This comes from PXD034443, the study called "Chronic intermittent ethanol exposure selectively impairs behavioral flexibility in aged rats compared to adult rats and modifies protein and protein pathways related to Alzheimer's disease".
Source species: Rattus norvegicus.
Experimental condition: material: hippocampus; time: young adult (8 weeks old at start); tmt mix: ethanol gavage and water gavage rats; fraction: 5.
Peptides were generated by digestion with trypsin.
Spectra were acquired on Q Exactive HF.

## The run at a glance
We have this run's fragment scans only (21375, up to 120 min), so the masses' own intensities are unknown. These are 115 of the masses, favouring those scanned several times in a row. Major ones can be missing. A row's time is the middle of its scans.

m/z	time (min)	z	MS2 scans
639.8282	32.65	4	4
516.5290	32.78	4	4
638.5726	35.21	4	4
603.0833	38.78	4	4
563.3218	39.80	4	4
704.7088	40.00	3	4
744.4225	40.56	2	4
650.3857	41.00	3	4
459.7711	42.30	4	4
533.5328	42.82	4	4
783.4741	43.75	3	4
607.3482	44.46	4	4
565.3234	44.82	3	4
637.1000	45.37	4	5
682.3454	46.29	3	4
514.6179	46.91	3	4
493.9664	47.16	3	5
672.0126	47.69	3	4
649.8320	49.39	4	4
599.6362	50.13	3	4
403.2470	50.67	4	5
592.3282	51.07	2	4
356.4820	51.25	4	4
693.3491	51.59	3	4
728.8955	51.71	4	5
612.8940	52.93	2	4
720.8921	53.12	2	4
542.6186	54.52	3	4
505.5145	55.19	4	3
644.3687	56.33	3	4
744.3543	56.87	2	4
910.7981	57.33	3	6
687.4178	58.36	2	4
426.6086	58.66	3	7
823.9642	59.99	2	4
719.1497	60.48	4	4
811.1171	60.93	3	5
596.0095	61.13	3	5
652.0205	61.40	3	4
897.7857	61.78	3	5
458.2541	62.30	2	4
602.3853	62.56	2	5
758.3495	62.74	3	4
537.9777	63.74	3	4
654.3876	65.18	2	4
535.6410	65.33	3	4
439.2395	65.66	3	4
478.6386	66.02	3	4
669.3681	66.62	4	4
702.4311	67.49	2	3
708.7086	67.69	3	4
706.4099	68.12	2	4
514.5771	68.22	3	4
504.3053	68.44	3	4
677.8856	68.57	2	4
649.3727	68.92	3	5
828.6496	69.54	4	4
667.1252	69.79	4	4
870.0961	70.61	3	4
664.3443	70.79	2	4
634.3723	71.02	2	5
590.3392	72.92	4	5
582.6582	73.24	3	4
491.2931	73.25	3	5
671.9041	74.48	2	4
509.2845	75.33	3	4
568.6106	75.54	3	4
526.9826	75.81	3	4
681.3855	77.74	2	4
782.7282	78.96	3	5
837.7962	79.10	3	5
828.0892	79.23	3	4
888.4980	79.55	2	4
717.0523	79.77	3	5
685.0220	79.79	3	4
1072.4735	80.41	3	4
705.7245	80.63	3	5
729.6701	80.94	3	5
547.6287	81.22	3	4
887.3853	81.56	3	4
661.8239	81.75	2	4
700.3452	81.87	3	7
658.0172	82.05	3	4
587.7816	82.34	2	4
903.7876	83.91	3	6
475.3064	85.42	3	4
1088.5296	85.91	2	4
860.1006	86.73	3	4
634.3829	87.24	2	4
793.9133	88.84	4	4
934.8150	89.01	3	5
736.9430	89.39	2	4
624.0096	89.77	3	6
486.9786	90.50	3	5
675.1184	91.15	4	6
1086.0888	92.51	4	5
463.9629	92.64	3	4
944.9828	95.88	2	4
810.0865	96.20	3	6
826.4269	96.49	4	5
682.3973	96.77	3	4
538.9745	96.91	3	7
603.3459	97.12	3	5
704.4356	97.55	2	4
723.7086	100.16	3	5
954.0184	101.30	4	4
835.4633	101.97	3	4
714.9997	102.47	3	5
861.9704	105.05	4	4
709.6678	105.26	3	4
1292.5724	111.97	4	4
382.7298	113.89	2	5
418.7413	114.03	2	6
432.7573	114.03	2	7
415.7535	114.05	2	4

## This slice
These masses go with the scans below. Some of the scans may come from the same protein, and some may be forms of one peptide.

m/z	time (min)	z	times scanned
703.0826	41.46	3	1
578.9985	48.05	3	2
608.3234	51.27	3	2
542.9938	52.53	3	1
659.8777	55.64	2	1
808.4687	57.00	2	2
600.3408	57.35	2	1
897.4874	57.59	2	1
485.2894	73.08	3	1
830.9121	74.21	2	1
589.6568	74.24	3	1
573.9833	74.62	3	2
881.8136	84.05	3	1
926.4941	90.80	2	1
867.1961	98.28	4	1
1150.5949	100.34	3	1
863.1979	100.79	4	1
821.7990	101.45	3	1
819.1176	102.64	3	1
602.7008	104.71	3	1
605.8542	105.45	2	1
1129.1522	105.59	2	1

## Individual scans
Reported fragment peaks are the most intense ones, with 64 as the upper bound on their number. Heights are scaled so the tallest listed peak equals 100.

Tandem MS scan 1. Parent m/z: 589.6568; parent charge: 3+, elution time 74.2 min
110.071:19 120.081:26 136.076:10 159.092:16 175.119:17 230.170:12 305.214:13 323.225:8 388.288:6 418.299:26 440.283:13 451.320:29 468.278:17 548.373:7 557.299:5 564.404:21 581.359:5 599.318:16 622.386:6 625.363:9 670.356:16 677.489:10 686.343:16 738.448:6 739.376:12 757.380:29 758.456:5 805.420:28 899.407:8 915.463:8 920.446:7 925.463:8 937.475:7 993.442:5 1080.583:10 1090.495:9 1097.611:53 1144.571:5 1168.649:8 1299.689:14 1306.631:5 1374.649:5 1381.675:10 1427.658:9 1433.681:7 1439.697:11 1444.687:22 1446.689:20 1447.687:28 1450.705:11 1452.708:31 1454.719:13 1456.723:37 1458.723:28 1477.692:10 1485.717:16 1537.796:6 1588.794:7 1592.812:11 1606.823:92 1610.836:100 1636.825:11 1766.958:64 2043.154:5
Likeliest peptide: none found

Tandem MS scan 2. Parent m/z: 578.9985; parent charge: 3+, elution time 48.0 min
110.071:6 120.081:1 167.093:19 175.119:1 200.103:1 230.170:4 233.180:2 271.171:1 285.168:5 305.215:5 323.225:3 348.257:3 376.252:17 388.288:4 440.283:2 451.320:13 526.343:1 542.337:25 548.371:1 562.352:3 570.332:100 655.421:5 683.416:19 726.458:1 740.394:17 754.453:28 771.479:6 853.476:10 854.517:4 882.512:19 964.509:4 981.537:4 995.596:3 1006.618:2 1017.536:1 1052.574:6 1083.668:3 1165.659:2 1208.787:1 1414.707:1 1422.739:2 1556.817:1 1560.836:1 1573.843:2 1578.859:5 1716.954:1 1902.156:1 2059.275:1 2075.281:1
Likeliest peptide: [TMTpro]-AH[Carbamidomethyl]IAQLC[Carbamidomethyl]EK[TMTpro]
Assignment confidence: 90%
Source protein: Clathrin heavy chain 1 (Cltc, P11442)
Fragment assignments:
ion	m/z
immonium H	110.071
int. AQ	200.103
tag ion	305.215
a_1+	348.257
b_1+	376.252
y_1+	451.320
a_2+	542.337
y_2-H2O+	562.352
b_2+	570.332
a_3+	655.421
b_3+	683.416
a_4+	726.458
y_3+	740.394
b_4+	754.453
y_4+	853.476
a_5+	854.517
b_5+	882.512
y_5-NH3+	964.509
y_5+	981.537
b_6+	995.596
y_6+	1052.574
y_7+	1165.659

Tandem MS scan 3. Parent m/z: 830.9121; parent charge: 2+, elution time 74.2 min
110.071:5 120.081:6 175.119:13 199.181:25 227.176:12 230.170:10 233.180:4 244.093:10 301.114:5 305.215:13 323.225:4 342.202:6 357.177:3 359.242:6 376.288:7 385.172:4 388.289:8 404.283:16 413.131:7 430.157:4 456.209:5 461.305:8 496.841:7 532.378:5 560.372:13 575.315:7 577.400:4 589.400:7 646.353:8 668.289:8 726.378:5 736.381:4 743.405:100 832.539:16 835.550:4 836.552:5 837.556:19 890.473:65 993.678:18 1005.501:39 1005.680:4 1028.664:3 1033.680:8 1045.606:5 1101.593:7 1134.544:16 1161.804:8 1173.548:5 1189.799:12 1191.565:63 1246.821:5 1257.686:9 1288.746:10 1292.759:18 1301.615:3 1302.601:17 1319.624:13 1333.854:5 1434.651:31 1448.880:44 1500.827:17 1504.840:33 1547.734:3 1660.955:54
Likeliest peptide: ILDQGEDFPASELAR
Assignment confidence: 99%
Source protein: Endoplasmic reticulum resident protein 29 (Erp29, P52555)
Fragment assignments:
ion	m/z
immonium F	120.081
y_1+	175.119
a_2+	199.181
b_2+	227.176
int. DQ	244.093
int. DQG	301.114
b_3+	342.202
int. LDQ	357.177
y_3+	359.242
int. PASE	385.172
int. DQGE	430.157
y_5+	575.315
y_6+	646.353
y_7-NH3+	726.378
y_7+	743.405
y_8+	890.473
y_9+	1005.501
y_10+	1134.544
b_11+	1173.548
y_11+	1191.565
y_12-H2O+	1301.615
y_12+	1319.624
y_13+	1434.651
y_14+	1547.734

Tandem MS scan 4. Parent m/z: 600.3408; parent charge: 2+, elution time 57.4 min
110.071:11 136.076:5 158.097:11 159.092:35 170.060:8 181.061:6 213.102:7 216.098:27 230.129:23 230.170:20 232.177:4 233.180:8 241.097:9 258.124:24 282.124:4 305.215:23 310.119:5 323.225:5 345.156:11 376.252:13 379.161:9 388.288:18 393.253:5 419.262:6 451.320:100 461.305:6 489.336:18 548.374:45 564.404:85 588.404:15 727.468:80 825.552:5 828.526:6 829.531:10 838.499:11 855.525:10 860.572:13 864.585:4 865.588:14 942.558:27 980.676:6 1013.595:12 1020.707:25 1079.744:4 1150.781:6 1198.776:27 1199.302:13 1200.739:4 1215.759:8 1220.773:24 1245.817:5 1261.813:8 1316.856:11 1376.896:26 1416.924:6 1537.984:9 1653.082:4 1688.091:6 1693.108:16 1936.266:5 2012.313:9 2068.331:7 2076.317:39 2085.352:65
Likeliest peptide: WASQYLK[TMTpro]
Assignment confidence: 99%
Source protein: Endoplasmic reticulum resident protein 29 (Erp29, P52555)
Fragment assignments:
ion	m/z
immonium Y	136.076
immonium W	159.092
a_2+	230.129
b_2+	258.124
tag ion	305.215
b_3+	345.156
int. SQY	379.161
y_1+	451.320
y_2+	564.404
y_3+	727.468
y_4-NH3+	838.499
y_4+	855.525
y_5+	942.558
y_6+	1013.595

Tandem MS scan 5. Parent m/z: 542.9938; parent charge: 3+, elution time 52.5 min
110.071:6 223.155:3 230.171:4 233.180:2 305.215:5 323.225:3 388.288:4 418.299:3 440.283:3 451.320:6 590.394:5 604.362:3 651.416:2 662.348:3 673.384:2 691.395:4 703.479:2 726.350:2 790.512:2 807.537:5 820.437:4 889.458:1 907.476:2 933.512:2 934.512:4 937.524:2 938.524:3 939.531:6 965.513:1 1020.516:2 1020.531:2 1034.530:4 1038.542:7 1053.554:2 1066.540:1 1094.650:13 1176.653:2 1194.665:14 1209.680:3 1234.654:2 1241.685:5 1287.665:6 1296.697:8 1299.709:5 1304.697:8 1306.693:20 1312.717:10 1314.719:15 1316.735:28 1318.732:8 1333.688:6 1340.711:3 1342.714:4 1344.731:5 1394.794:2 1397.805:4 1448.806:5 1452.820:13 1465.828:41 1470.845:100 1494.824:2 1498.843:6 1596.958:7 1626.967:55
Likeliest peptide: [TMTpro]-LDASESLRK[TMTpro]
Assignment confidence: 90%
Source protein: Clathrin heavy chain 1 (Cltc, P11442)
Fragment assignments:
ion	m/z
tag ion	305.215
b_1+	418.299
y_1+	451.320
y_2-NH3+	590.394
b_3+	604.362
b_4-H2O+	673.384
b_4+	691.395
y_3-NH3+	703.479
y_4-NH3+	790.512
y_4+	807.537
b_5+	820.437
b_6-H2O+	889.458
b_6+	907.476
y_7+	1094.650
b_8+	1176.653
y_8+	1209.680
p+	1626.967

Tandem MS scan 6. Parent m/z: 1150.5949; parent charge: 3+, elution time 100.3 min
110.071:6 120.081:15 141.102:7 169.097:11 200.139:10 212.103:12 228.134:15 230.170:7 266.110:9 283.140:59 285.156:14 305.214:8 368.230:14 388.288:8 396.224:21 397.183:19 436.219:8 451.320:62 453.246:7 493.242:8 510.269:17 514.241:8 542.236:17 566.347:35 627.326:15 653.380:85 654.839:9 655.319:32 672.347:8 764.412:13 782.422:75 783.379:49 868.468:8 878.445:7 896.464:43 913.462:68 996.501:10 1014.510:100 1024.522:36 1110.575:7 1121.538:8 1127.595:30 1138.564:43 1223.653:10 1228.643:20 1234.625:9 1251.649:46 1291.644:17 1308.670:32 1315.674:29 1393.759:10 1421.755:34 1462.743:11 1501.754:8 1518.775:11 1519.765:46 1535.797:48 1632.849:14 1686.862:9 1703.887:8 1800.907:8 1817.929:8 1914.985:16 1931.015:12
Likeliest peptide: FQEHLQLQNLGINPANIGFSTLTMESDK[TMTpro]
Assignment confidence: 99%
Source protein: Clathrin heavy chain 1 (Cltc, P11442)
Fragment assignments:
ion	m/z
immonium H	110.071
immonium F	120.081
int. PA-CO	141.102
int. PA	169.097
int. NL-CO	200.139
int. NP	212.103
int. NL	228.134
int. NPA	283.140
int. NLG	285.156
tag ion	305.214
int. INPA	396.224
int. NPAN	397.183
y_1+	451.320
int. PANIG	453.246
a_4+	514.241
b_4+	542.236
y_2+	566.347
a_5+	627.326
y_3+	653.380
b_11++	654.839
b_5+	655.319
y_4-H2O+	764.412
y_4+	782.422
b_6+	783.379
a_7+	868.468
b_7-H2O+	878.445
b_7+	896.464
y_5+	913.462
y_6-H2O+	996.501
y_6+	1014.510
b_8+	1024.522
y_7-NH3+	1110.575
b_9-NH3+	1121.538
y_7+	1127.595
b_9+	1138.564
a_10+	1223.653
y_8+	1228.643
b_10-NH3+	1234.625
b_10+	1251.649
b_11-NH3+	1291.644
b_11+	1308.670
y_9+	1315.674
a_12+	1393.759
b_12+	1421.755
y_10+	1462.743
y_11-H2O+	1501.754
b_13-NH3+	1518.775
y_11+	1519.765
b_13+	1535.797
b_14+	1632.849
b_15-NH3+	1686.862
b_15+	1703.887
b_16-NH3+	1800.907
b_16+	1817.929
y_15+	1914.985
b_17+	1931.015

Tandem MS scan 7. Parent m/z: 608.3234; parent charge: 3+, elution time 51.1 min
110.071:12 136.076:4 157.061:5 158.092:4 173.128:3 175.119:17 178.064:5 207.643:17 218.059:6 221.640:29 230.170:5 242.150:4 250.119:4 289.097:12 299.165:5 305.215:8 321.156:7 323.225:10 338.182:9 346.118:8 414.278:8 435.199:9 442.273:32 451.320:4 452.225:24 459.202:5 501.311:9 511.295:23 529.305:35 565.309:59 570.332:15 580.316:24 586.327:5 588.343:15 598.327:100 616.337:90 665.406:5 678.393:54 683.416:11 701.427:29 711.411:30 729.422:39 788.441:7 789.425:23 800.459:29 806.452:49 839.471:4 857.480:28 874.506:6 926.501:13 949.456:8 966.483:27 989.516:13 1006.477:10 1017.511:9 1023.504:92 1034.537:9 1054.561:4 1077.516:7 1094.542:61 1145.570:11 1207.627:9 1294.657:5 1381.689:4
Likeliest peptide: [TMTpro]-HSSLAGC[Carbamidomethyl]QIINYR
Assignment confidence: 99%
Source protein: Clathrin heavy chain 1 (Cltc, P11442)
Fragment assignments:
ion	m/z
immonium H	110.071
immonium Y	136.076
y_1-NH3+	158.092
y_1+	175.119
int. GC[Carbamidomethyl]	218.059
b_1++	221.640
int. QI	242.150
int. C[Carbamidomethyl]Q	289.097
tag ion	305.215
y_2-NH3+	321.156
y_2+	338.182
int. GC[Carbamidomethyl]Q	346.118
a_1+	414.278
y_3-NH3+	435.199
b_1+	442.273
y_3+	452.225
int. GC[Carbamidomethyl]QI	459.202
a_2+	501.311
b_2-H2O+	511.295
b_2+	529.305
y_4+	565.309
a_3+	588.343
b_3-H2O+	598.327
b_3+	616.337
y_5+	678.393
a_4+	701.427
b_4-H2O+	711.411
b_4+	729.422
y_6-NH3+	789.425
b_5+	800.459
y_6+	806.452
b_6-H2O+	839.471
b_6+	857.480
y_7-NH3+	949.456
y_7+	966.483
a_7+	989.516
y_8-NH3+	1006.477
b_7+	1017.511
y_8+	1023.504
y_9-NH3+	1077.516
y_9+	1094.542
b_8+	1145.570
y_10+	1207.627
y_11+	1294.657
y_12+	1381.689

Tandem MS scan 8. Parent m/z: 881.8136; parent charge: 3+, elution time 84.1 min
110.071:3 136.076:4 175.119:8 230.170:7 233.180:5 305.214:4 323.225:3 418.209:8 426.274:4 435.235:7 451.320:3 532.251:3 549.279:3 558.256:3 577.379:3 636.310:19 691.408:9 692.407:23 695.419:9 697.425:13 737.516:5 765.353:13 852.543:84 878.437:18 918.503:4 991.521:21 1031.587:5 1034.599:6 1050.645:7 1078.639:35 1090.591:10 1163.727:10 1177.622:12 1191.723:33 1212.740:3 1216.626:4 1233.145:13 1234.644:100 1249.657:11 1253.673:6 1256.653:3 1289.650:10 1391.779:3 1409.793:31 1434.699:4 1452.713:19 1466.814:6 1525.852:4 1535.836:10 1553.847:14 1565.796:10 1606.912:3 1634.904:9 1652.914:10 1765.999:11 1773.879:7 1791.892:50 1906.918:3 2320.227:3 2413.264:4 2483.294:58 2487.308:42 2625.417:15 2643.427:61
Likeliest peptide: [TMTpro]-K[TMTpro]DPELW[Dioxidation]GSVLLESNPYR
Assignment confidence: 90%
Source protein: Clathrin heavy chain 1 (Cltc, P11442)
Fragment assignments:
ion	m/z
immonium Y	136.076
y_1+	175.119
tag ion	305.214
y_3-NH3+	418.209
y_3+	435.235
y_4-NH3+	532.251
y_4+	549.279
int. PELW[Dioxidation]	558.256
y_5+	636.310
b_1+	737.516
y_6+	765.353
b_2+	852.543
y_7+	878.437
y_8+	991.521
a_4+	1050.645
b_4+	1078.639
y_9+	1090.591
a_5+	1163.727
y_10+	1177.622
b_5+	1191.723
y_11-H2O+	1216.626
y_11+	1234.644
b_6-H2O+	1391.779
b_6+	1409.793
y_12-H2O+	1434.699
y_12+	1452.713
b_7+	1466.814
a_8+	1525.852
b_8-H2O+	1535.836
b_8+	1553.847
y_13+	1565.796
b_9-H2O+	1634.904
b_9+	1652.914
b_10+	1765.999
y_15-H2O+	1773.879
y_15+	1791.892
y_16+	1906.918
p+	2643.427

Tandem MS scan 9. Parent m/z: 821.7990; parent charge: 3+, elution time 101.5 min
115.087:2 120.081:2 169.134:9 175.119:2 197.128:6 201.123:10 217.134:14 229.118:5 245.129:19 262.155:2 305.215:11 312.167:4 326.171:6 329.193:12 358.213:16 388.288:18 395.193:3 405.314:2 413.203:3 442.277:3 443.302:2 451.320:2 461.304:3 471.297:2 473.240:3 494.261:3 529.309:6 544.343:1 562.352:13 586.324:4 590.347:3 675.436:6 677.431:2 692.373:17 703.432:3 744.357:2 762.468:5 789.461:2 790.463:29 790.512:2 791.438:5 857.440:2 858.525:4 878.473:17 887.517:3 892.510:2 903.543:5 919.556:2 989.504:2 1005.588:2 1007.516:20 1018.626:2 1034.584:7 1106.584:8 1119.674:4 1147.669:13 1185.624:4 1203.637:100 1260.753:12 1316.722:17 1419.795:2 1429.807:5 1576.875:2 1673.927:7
Likeliest peptide: DLEK[TMTpro]PFLLPVESVYSIPGR
Assignment confidence: 99%
Source protein: Elongation factor Tu, mitochondrial (Tufm, P85834)
Fragment assignments:
ion	m/z
immonium F	120.081
int. PV-CO	169.134
y_1+	175.119
int. PV	197.128
a_2+	201.123
int. PF-CO	217.134
b_2+	229.118
int. PF	245.129
tag ion	305.215
y_3-NH3+	312.167
int. PVE	326.171
y_3+	329.193
int. PFL	358.213
int. PVES	413.203
y_4+	442.277
int. PFLL	471.297
y_5+	529.309
int. EK[TMTpro]-H2O	544.343
int. EK[TMTpro]	562.352
int. LEK[TMTpro]	675.436
int. K[TMTpro]PF	677.431
y_6+	692.373
a_4+	762.468
b_4+	790.463
int. K[TMTpro]PFL	790.512
y_7+	791.438
y_8+	878.473
b_5+	887.517
y_9-H2O+	989.504
y_9+	1007.516
b_6+	1034.584
y_10+	1106.584
a_7+	1119.674
b_7+	1147.669
y_11-H2O+	1185.624
y_11+	1203.637
b_8+	1260.753
y_12+	1316.722
y_13+	1429.807
y_14+	1576.875
y_15+	1673.927

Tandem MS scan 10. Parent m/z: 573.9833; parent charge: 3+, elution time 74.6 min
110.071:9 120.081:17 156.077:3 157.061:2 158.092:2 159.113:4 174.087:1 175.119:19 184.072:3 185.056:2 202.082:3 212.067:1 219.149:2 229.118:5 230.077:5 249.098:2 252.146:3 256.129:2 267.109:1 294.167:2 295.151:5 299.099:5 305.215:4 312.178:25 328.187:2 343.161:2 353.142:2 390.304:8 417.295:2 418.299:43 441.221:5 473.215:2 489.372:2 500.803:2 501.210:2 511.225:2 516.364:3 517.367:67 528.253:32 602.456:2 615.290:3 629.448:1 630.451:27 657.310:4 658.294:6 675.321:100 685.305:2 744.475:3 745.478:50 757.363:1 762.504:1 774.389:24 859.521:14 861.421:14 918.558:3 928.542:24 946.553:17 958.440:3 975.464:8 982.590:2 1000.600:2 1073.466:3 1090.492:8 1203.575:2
Likeliest peptide: [TMTpro]-IVLDNSVFSEHR
Assignment confidence: 99%
Source protein: Clathrin heavy chain 1 (Cltc, P11442)
Fragment assignments:
ion	m/z
immonium H	110.071
immonium F	120.081
y_1-NH3+	158.092
int. NS-CO	174.087
y_1+	175.119
int. NS-H2O	184.072
int. NS	202.082
int. LD	229.118
int. DN	230.077
int. EH-H2O	249.098
int. EH	267.109
y_2-H2O+	294.167
y_2-NH3+	295.151
tag ion	305.215
y_2+	312.178
int. VLD	328.187
int. LDN	343.161
a_1+	390.304
b_1+	418.299
y_3+	441.221
a_2+	489.372
int. FSEH	501.210
y_4-NH3+	511.225
b_2+	517.367
y_4+	528.253
a_3+	602.456
b_3+	630.451
y_5-H2O+	657.310
y_5-NH3+	658.294
y_5+	675.321
b_4+	745.478
y_6-NH3+	757.363
y_6+	774.389
b_5+	859.521
y_7+	861.421
a_6+	918.558
b_6-H2O+	928.542
b_6+	946.553
y_8-NH3+	958.440
y_8+	975.464
y_9-NH3+	1073.466
y_9+	1090.492
y_10+	1203.575

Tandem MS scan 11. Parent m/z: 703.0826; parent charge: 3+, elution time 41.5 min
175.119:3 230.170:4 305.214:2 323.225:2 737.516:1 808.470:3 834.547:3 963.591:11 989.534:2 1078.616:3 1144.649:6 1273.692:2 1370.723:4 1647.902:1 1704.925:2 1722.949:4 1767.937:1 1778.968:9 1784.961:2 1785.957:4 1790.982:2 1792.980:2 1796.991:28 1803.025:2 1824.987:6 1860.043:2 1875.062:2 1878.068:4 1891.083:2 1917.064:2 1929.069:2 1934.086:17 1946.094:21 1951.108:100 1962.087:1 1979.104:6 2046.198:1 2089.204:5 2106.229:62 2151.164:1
Likeliest peptide: [TMTpro]-K[TMTpro]YEDEINK[TMTpro]R
Assignment confidence: 90%
Source protein: Keratin, type II cytoskeletal 8 (Krt8, Q10758) (or a close relative)
Fragment assignments:
ion	m/z
y_1+	175.119
tag ion	305.214
b_1+	737.516
y_4+	834.547
y_5+	963.591
y_6+	1078.616
b_4+	1144.649
b_5+	1273.692
y_8+	1370.723

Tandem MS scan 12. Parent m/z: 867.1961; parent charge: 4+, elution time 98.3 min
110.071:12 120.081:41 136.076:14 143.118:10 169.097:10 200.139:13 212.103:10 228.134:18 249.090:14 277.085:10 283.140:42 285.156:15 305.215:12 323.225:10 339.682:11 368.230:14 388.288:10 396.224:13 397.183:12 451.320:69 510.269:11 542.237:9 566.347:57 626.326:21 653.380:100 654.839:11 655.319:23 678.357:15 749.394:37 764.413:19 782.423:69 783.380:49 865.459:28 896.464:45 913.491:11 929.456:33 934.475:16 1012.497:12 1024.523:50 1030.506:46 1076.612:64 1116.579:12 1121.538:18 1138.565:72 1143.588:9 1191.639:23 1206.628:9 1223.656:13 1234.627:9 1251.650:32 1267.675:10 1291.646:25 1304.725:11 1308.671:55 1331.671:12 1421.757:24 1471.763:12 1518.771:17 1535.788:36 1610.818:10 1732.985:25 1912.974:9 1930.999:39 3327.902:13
Relative to scan 6, this peptide measures about 15.99 Da heavier. Recurring here: that scan's b_11++, b_12+, b_13+, b_17+, y_1+, y_2+, y_3+ and y_4+. Shifted by that mass: that scan's y_5+ to 929.456, y_6+ to 1030.506, y_7+ to 1143.588, y_9+ to 1331.671.
Likeliest peptide: FQEHLQLQNLGINPANIGFSTLTM[Oxidation]ESDK[TMTpro]
Assignment confidence: 99%
Source protein: Clathrin heavy chain 1 (Cltc, P11442)
Fragment assignments:
ion	m/z
immonium H	110.071
immonium F	120.081
int. PA	169.097
int. NL-CO	200.139
int. NP	212.103
int. NL	228.134
int. TM[Oxidation]	249.090
int. M[Oxidation]E	277.085
int. NPA	283.140
int. NLG	285.156
tag ion	305.215
int. INPA	396.224
int. NPAN	397.183
y_1+	451.320
b_4+	542.237
y_2+	566.347
b_10++	626.326
y_3+	653.380
b_11++	654.839
b_5+	655.319
y_4-H2O+	764.413
y_4+	782.423
b_6+	783.380
y_5-CH4SO+	865.459
b_7+	896.464
y_5+	929.456
y_6-H2O+	1012.497
b_8+	1024.523
y_6+	1030.506
b_9-NH3+	1121.538
b_9+	1138.565
y_7+	1143.588
a_10+	1223.656
b_10-NH3+	1234.627
b_10+	1251.650
y_9-CH4SO+	1267.675
b_11-NH3+	1291.646
b_11+	1308.671
y_9+	1331.671
b_12+	1421.757
y_11-CH4SO+	1471.763
b_13-NH3+	1518.771
b_13+	1535.788
b_17+	1930.999

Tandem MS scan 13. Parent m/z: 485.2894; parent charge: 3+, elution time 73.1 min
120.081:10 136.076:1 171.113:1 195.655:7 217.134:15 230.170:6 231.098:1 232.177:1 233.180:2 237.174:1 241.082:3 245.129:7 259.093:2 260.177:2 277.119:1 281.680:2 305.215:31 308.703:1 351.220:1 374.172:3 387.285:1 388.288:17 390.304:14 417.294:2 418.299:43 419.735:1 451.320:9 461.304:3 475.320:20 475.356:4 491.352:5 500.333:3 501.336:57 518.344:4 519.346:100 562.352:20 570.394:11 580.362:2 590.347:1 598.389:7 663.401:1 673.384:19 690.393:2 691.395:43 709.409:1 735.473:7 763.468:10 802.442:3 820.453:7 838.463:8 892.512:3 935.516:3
Likeliest peptide: no reliable match

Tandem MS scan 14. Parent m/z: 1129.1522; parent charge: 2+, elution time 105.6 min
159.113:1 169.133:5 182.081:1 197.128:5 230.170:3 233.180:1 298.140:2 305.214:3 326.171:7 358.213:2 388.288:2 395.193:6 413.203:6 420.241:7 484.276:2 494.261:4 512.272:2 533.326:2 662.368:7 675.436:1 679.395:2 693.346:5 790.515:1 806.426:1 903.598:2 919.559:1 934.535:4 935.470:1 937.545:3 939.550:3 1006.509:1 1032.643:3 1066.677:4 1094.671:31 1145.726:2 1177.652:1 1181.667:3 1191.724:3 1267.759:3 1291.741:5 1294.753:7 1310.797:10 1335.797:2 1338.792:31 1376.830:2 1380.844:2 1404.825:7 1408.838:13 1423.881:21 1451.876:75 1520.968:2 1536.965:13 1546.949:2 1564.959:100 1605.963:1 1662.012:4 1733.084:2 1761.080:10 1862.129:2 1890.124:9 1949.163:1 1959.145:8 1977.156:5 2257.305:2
Likeliest peptide: [TMTpro]-DLEK[TMTpro]PFLLPVESVY
Assignment confidence: 99%
Source protein: Elongation factor Tu, mitochondrial (Tufm, P85834)
Fragment assignments:
ion	m/z
int. PV-CO	169.133
y_1+	182.081
int. PV	197.128
tag ion	305.214
int. PVE	326.171
int. PFL	358.213
int. PVES	413.203
b_1+	420.241
int. PVESV	512.272
b_2+	533.326
b_3+	662.368
int. LEK[TMTpro]	675.436
y_6+	693.346
int. K[TMTpro]PFL	790.515
y_7+	806.426
a_4+	1066.677
b_4+	1094.671
b_5+	1191.724
a_6+	1310.797
b_6+	1338.792
a_7+	1423.881
b_7+	1451.876
a_8+	1536.965
b_8-H2O+	1546.949
b_8+	1564.959
b_9+	1662.012
a_10+	1733.084
b_10+	1761.080
a_11+	1862.129
b_11+	1890.124
a_12+	1949.163
b_12-H2O+	1959.145
b_12+	1977.156
p+	2257.305

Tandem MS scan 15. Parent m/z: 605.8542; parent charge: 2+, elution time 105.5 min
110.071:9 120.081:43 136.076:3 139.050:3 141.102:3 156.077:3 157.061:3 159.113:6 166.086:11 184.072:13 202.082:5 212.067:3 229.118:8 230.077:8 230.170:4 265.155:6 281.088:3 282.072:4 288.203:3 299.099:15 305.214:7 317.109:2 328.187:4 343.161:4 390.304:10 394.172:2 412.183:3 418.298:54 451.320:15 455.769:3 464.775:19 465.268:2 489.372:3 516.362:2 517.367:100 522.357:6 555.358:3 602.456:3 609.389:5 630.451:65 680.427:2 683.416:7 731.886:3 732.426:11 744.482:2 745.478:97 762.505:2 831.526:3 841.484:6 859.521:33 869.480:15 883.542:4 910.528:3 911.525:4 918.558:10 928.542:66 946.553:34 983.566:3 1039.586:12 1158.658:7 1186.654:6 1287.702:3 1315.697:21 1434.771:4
Against scan 10, the neutral mass is about 509.23 Da lighter. Recurring here: that scan's b_1+, b_2+, b_3+, b_4+, b_5+ and b_6+. Moved by the same mass: that scan's y_5+ to 166.086 (y_1+ here), y_6+ to 265.155 (y_2+ here).
Likeliest peptide: [TMTpro]-IVLDNSVF
Assignment confidence: 99%
Source protein: Clathrin heavy chain 1 (Cltc, P11442)
Fragment assignments:
ion	m/z
immonium F	120.081
y_1+	166.086
int. NS-H2O	184.072
int. NS	202.082
int. LD	229.118
int. DN	230.077
y_2+	265.155
int. DNS-H2O	299.099
tag ion	305.214
int. DNS	317.109
int. VLD	328.187
int. LDN	343.161
a_1+	390.304
b_1+	418.298
a_2+	489.372
b_2+	517.367
a_3+	602.456
b_3+	630.451
b_4+	745.478
a_5+	831.526
b_5+	859.521
a_6+	918.558
b_6-H2O+	928.542
b_6+	946.553

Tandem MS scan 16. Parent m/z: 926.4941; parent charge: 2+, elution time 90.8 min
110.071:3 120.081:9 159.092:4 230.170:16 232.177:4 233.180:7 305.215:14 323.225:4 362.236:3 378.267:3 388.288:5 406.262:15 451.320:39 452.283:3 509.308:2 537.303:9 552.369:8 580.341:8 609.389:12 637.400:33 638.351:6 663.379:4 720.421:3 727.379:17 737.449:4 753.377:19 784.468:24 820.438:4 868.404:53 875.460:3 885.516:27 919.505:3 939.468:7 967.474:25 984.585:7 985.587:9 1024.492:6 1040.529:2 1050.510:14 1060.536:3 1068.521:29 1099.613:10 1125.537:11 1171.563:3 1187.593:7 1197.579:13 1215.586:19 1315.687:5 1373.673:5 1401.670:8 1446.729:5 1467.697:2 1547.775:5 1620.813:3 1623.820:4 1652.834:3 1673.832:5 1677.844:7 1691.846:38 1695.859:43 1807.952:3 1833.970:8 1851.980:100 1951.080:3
Likeliest peptide: [TMTpro]-TMTDDVTFWK[TMTpro]
Assignment confidence: 99%
Source protein: Clathrin heavy chain 1 (Cltc, P11442)
Fragment assignments:
ion	m/z
immonium F	120.081
immonium W	159.092
tag ion	305.215
a_1+	378.267
b_1+	406.262
y_1+	451.320
a_2+	509.308
b_2+	537.303
y_2+	637.400
b_3+	638.351
b_4+	753.377
y_3+	784.468
b_5+	868.404
y_4+	885.516
b_6+	967.474
y_5+	984.585
a_7+	1040.529
b_7-H2O+	1050.510
b_7+	1068.521
y_6+	1099.613
a_8+	1187.593
b_8-H2O+	1197.579
b_8+	1215.586
y_8+	1315.687
a_9+	1373.673
b_9+	1401.670
y_9+	1446.729
p+	1851.980

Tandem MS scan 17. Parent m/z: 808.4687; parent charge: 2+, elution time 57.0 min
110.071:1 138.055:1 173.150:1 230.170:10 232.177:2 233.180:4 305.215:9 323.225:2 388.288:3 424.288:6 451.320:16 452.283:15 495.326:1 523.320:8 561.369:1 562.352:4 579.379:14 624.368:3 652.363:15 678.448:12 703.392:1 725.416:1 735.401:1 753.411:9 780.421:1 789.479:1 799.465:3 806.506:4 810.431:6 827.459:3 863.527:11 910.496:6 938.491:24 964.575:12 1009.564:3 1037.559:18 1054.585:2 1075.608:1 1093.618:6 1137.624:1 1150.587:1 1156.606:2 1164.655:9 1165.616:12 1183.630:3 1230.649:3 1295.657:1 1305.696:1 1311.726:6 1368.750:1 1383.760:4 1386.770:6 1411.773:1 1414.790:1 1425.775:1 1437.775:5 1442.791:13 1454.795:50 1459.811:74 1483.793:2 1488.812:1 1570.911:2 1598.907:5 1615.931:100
Likeliest peptide: [TMTpro]-FAETGQVQK[TMTpro]
Assignment confidence: 99%
Source protein: Clathrin heavy chain 1 (Cltc, P11442)
Fragment assignments:
ion	m/z
tag ion	305.215
a_1+	424.288
y_1+	451.320
b_1+	452.283
a_2+	495.326
b_2+	523.320
y_2-H2O+	561.369
y_2-NH3+	562.352
y_2+	579.379
a_3+	624.368
b_3+	652.363
y_3+	678.448
a_4+	725.416
b_4-H2O+	735.401
b_4+	753.411
y_4-NH3+	789.479
p-H2O++	799.465
y_4+	806.506
b_5+	810.431
y_5+	863.527
a_6+	910.496
b_6+	938.491
y_6+	964.575
a_7+	1009.564
b_7+	1037.559
y_7-H2O+	1075.608
y_7+	1093.618
a_8+	1137.624
y_8+	1164.655
b_8+	1165.616
p+	1615.931

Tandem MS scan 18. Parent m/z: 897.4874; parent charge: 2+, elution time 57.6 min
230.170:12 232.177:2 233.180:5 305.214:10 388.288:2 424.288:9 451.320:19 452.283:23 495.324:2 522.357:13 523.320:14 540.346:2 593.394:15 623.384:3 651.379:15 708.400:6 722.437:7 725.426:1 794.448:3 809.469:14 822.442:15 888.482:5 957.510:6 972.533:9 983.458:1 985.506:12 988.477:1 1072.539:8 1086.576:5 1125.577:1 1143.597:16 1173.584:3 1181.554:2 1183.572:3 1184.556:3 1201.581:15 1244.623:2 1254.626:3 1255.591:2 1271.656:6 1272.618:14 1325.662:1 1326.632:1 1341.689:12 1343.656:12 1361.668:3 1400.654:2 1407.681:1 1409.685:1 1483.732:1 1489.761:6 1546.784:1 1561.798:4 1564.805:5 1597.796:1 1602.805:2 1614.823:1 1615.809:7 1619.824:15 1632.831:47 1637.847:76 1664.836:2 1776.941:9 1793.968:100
Likeliest peptide: [TMTpro]-FAQGNYSEAAK[TMTpro]
Assignment confidence: 99%
Source protein: Clathrin heavy chain 1 (Cltc, P11442)
Fragment assignments:
ion	m/z
tag ion	305.214
a_1+	424.288
y_1+	451.320
b_1+	452.283
a_2+	495.324
y_2+	522.357
b_2+	523.320
y_3+	593.394
a_3+	623.384
b_3+	651.379
b_4+	708.400
y_4+	722.437
a_5+	794.448
y_5+	809.469
b_5+	822.442
p-H2O++	888.482
a_6+	957.510
y_6+	972.533
b_6+	985.506
b_7+	1072.539
y_7+	1086.576
y_8-H2O+	1125.577
y_8+	1143.597
a_8+	1173.584
b_8-H2O+	1183.572
b_8-NH3+	1184.556
b_8+	1201.581
a_9+	1244.623
b_9-NH3+	1255.591
y_9+	1271.656
b_9+	1272.618
b_10-NH3+	1326.632
b_10+	1343.656
p+	1793.968

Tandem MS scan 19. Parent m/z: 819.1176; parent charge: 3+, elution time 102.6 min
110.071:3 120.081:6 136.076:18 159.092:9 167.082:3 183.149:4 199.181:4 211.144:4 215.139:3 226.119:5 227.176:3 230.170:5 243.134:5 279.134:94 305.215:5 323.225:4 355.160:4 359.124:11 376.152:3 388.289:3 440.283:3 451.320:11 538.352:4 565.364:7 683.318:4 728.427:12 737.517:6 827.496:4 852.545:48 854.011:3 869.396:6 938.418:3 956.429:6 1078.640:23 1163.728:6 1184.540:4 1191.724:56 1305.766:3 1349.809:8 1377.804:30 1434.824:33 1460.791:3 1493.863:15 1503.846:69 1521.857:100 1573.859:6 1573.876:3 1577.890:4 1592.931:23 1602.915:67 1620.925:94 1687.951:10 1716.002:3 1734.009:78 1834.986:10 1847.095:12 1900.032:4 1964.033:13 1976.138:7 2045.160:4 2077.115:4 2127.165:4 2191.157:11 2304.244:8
Relative to scan 8, the neutral mass is about 188.09 Da lighter. Recurring here: scan 8's b_1+, b_2+, b_4+ and b_5+.
Likeliest peptide: [TMTpro]-K[TMTpro]DPELWGSVLLESNPY
Assignment confidence: 99%
Source protein: Clathrin heavy chain 1 (Cltc, P11442)
Fragment assignments:
ion	m/z
immonium Y	136.076
immonium W	159.092
int. LL-CO	199.181
int. EL-CO	215.139
int. LL	227.176
int. EL	243.134
y_2+	279.134
tag ion	305.215
y_3-NH3+	376.152
b_1+	737.517
b_2+	852.545
b_4+	1078.640
a_5+	1163.728
b_5+	1191.724
a_6+	1349.809
b_6+	1377.804
b_7+	1434.824
a_8+	1493.863
b_8-H2O+	1503.846
b_8+	1521.857
a_9+	1592.931
b_9-H2O+	1602.915
b_9+	1620.925
b_10-H2O+	1716.002
b_10+	1734.009
b_11+	1847.095
b_12+	1976.138
b_13-H2O+	2045.160

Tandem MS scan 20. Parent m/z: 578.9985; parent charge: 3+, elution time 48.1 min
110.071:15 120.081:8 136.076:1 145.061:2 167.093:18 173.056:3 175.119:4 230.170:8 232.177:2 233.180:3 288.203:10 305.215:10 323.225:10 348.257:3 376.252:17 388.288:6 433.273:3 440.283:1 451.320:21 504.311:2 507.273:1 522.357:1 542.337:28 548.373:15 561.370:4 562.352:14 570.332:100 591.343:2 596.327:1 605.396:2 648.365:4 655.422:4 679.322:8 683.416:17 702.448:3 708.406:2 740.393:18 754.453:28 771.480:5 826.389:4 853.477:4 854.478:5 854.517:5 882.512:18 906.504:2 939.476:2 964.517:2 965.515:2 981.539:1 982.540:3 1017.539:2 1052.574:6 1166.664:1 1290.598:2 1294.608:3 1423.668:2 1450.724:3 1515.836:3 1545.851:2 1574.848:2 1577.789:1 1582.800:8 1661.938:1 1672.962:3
Same precursor as scan 2 and at about the same time. Shared peaks include scan 2's b_3+, b_4+, b_5+, y_1+, y_3+, y_4+, y_5+ and y_6+.
Likeliest peptide: [TMTpro]-AH[Carbamidomethyl]IAQLC[Carbamidomethyl]EK[TMTpro]
Assignment confidence: 75%
Alternatives: another sequence or form (prob. 25%)
Source protein: Clathrin heavy chain 1 (Cltc, P11442), if the peptide is right
Fragment assignments:
ion	m/z
immonium H	110.071
tag ion	305.215
a_1+	348.257
b_1+	376.252
y_1+	451.320
a_2+	542.337
y_2-H2O+	562.352
b_2+	570.332
a_3+	655.422
b_3+	683.416
y_3+	740.393
b_4+	754.453
y_4+	853.477
a_5+	854.517
b_5+	882.512
y_5-NH3+	964.517
y_5+	981.539
y_6+	1052.574

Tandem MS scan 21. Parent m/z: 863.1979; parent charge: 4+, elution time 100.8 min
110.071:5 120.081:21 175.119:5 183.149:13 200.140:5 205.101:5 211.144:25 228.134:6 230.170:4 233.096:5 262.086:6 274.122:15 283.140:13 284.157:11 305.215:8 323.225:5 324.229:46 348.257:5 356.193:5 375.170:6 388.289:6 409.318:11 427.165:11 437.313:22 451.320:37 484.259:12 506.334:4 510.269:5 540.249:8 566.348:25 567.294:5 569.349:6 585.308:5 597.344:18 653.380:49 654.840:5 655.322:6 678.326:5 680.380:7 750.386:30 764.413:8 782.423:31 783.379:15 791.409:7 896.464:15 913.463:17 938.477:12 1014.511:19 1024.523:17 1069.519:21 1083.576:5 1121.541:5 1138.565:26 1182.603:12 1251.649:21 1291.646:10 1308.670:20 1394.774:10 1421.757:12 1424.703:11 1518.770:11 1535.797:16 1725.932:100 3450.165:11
The same neutral mass as scan 6, in a different charge state and at about the same time. The peaks in common include scan 6's b_12+, b_13+, y_1+, y_2+, y_3+, y_4+, y_5+ and y_6+.
Likeliest peptide: FQEHLQLQNLGINPANIGFSTLTMESDK[TMTpro]
Assignment confidence: 99%
Source protein: Clathrin heavy chain 1 (Cltc, P11442)
Fragment assignments:
ion	m/z
immonium H	110.071
immonium F	120.081
int. NL-CO	200.140
int. TM-CO	205.101
int. NL	228.134
int. TM	233.096
int. NPA	283.140
tag ion	305.215
int. LQN	356.193
y_1+	451.320
y_2+	566.348
y_3+	653.380
b_11++	654.840
b_5+	655.322
y_4-H2O+	764.413
y_4+	782.423
b_6+	783.379
b_7+	896.464
y_5+	913.463
y_6+	1014.511
b_8+	1024.523
b_9-NH3+	1121.541
b_9+	1138.565
b_10+	1251.649
b_11-NH3+	1291.646
b_11+	1308.670
b_12+	1421.757
b_13-NH3+	1518.770
b_13+	1535.797

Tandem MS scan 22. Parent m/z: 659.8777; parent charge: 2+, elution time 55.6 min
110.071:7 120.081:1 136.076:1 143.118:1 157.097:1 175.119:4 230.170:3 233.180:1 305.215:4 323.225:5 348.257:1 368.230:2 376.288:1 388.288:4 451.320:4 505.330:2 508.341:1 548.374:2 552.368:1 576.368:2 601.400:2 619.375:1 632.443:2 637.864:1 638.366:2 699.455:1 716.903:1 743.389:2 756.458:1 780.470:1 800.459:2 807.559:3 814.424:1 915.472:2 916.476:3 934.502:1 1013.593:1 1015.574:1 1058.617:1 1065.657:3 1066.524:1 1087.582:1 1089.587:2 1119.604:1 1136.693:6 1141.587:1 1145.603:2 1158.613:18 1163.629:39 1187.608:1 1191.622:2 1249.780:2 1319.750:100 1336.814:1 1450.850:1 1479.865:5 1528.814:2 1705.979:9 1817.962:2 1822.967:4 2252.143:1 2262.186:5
Likeliest peptide: [TMTpro]-VTAPC[Carbamidomethyl]TPLR
Assignment confidence: 90%
Source protein: RCG57798, isoform CRA_a (rCG_57798, A6JHL9)
Fragment assignments:
ion	m/z
y_1+	175.119
tag ion	305.215
y_3-NH3+	368.230
a_1+	376.288
b_2+	505.330
a_3+	548.374
b_3+	576.368
y_6+	743.389
y_7+	814.424
y_8+	915.472
b_6+	934.502

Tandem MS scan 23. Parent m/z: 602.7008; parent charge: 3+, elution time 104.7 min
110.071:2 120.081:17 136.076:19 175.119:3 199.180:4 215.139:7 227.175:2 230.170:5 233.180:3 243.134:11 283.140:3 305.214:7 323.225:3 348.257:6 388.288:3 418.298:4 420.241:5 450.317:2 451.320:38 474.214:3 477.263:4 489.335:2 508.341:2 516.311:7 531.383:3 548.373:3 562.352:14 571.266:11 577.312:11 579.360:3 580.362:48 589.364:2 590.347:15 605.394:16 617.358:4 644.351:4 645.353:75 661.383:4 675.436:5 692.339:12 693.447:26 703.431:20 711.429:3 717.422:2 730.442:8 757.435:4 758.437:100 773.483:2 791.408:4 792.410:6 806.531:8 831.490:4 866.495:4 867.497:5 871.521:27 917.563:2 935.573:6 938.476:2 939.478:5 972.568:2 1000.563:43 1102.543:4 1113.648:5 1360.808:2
Likeliest peptide: [TMTpro]-PNELIELLEK[TMTpro]
Assignment confidence: 99%
Source protein: Clathrin heavy chain 1 (Cltc, P11442)
Fragment assignments:
ion	m/z
int. LI-CO	199.180
int. EL-CO	215.139
int. LI	227.175
int. EL	243.134
tag ion	305.214
y_1+	451.320
b_2+	516.311
y_2-H2O+	562.352
y_2+	580.362
a_3+	617.358
b_3+	645.353
y_3-H2O+	675.436
y_3+	693.447
a_4+	730.442
b_4+	758.437
y_4+	806.531
b_5+	871.521
y_5-H2O+	917.563
y_5+	935.573
a_6+	972.568
b_6+	1000.563
b_7+	1113.648

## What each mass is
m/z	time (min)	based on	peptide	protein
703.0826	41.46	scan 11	[TMTpro]-K[TMTpro]YEDEINK[TMTpro]R	Krt8 (or a close relative)
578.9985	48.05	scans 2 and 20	[TMTpro]-AH[Carbamidomethyl]IAQLC[Carbamidomethyl]EK[TMTpro]	Cltc
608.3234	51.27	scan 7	[TMTpro]-HSSLAGC[Carbamidomethyl]QIINYR	Cltc
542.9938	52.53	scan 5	[TMTpro]-LDASESLRK[TMTpro]	Cltc
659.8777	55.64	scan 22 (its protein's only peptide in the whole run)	[TMTpro]-VTAPC[Carbamidomethyl]TPLR	RCG57798, isoform CRA_a (A6JHL9) (rests on one peptide)
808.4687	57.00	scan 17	[TMTpro]-FAETGQVQK[TMTpro]	Cltc
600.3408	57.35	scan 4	WASQYLK[TMTpro]	Erp29
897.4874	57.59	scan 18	[TMTpro]-FAQGNYSEAAK[TMTpro]	Cltc
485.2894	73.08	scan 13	unassigned	-
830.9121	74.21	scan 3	ILDQGEDFPASELAR	Erp29
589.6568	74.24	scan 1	unassigned	-
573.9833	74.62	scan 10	[TMTpro]-IVLDNSVFSEHR	Cltc
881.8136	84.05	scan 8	[TMTpro]-K[TMTpro]DPELW[Dioxidation]GSVLLESNPYR	Cltc
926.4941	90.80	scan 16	[TMTpro]-TMTDDVTFWK[TMTpro]	Cltc
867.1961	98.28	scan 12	FQEHLQLQNLGINPANIGFSTLTM[Oxidation]ESDK[TMTpro]	Cltc
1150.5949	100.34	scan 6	FQEHLQLQNLGINPANIGFSTLTMESDK[TMTpro]	Cltc
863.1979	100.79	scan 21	FQEHLQLQNLGINPANIGFSTLTMESDK[TMTpro]	Cltc
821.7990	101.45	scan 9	DLEK[TMTpro]PFLLPVESVYSIPGR	Tufm
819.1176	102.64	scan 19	[TMTpro]-K[TMTpro]DPELWGSVLLESNPY	Cltc
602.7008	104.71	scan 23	[TMTpro]-PNELIELLEK[TMTpro]	Cltc
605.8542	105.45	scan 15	[TMTpro]-IVLDNSVF	Cltc
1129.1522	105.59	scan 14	[TMTpro]-DLEK[TMTpro]PFLLPVESVY	Tufm

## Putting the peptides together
- Scans 2, 5, 6, 7, 8, 10, 12, 15, 16, 17, 18, 19, 21 and 23: 12 peptides of Clathrin heavy chain 1 (Cltc, P11442). These scans cover residues 9-36, 103-112, 145-157, 372-382, 492-500, 611-619, 951-967, 1001-1022 and 1613-1621 of its 1675 residues. Scan 20 may belong here too.
- Scans 3 and 4: 2 peptides of Endoplasmic reticulum resident protein 29 (Erp29, P52555). These scans cover residues 198-204 and 209-223 of its 260 residues.
- Scans 9 and 14: 2 peptides of Elongation factor Tu, mitochondrial (Tufm, P85834). These scans cover residues 253-271 of its 452 residues.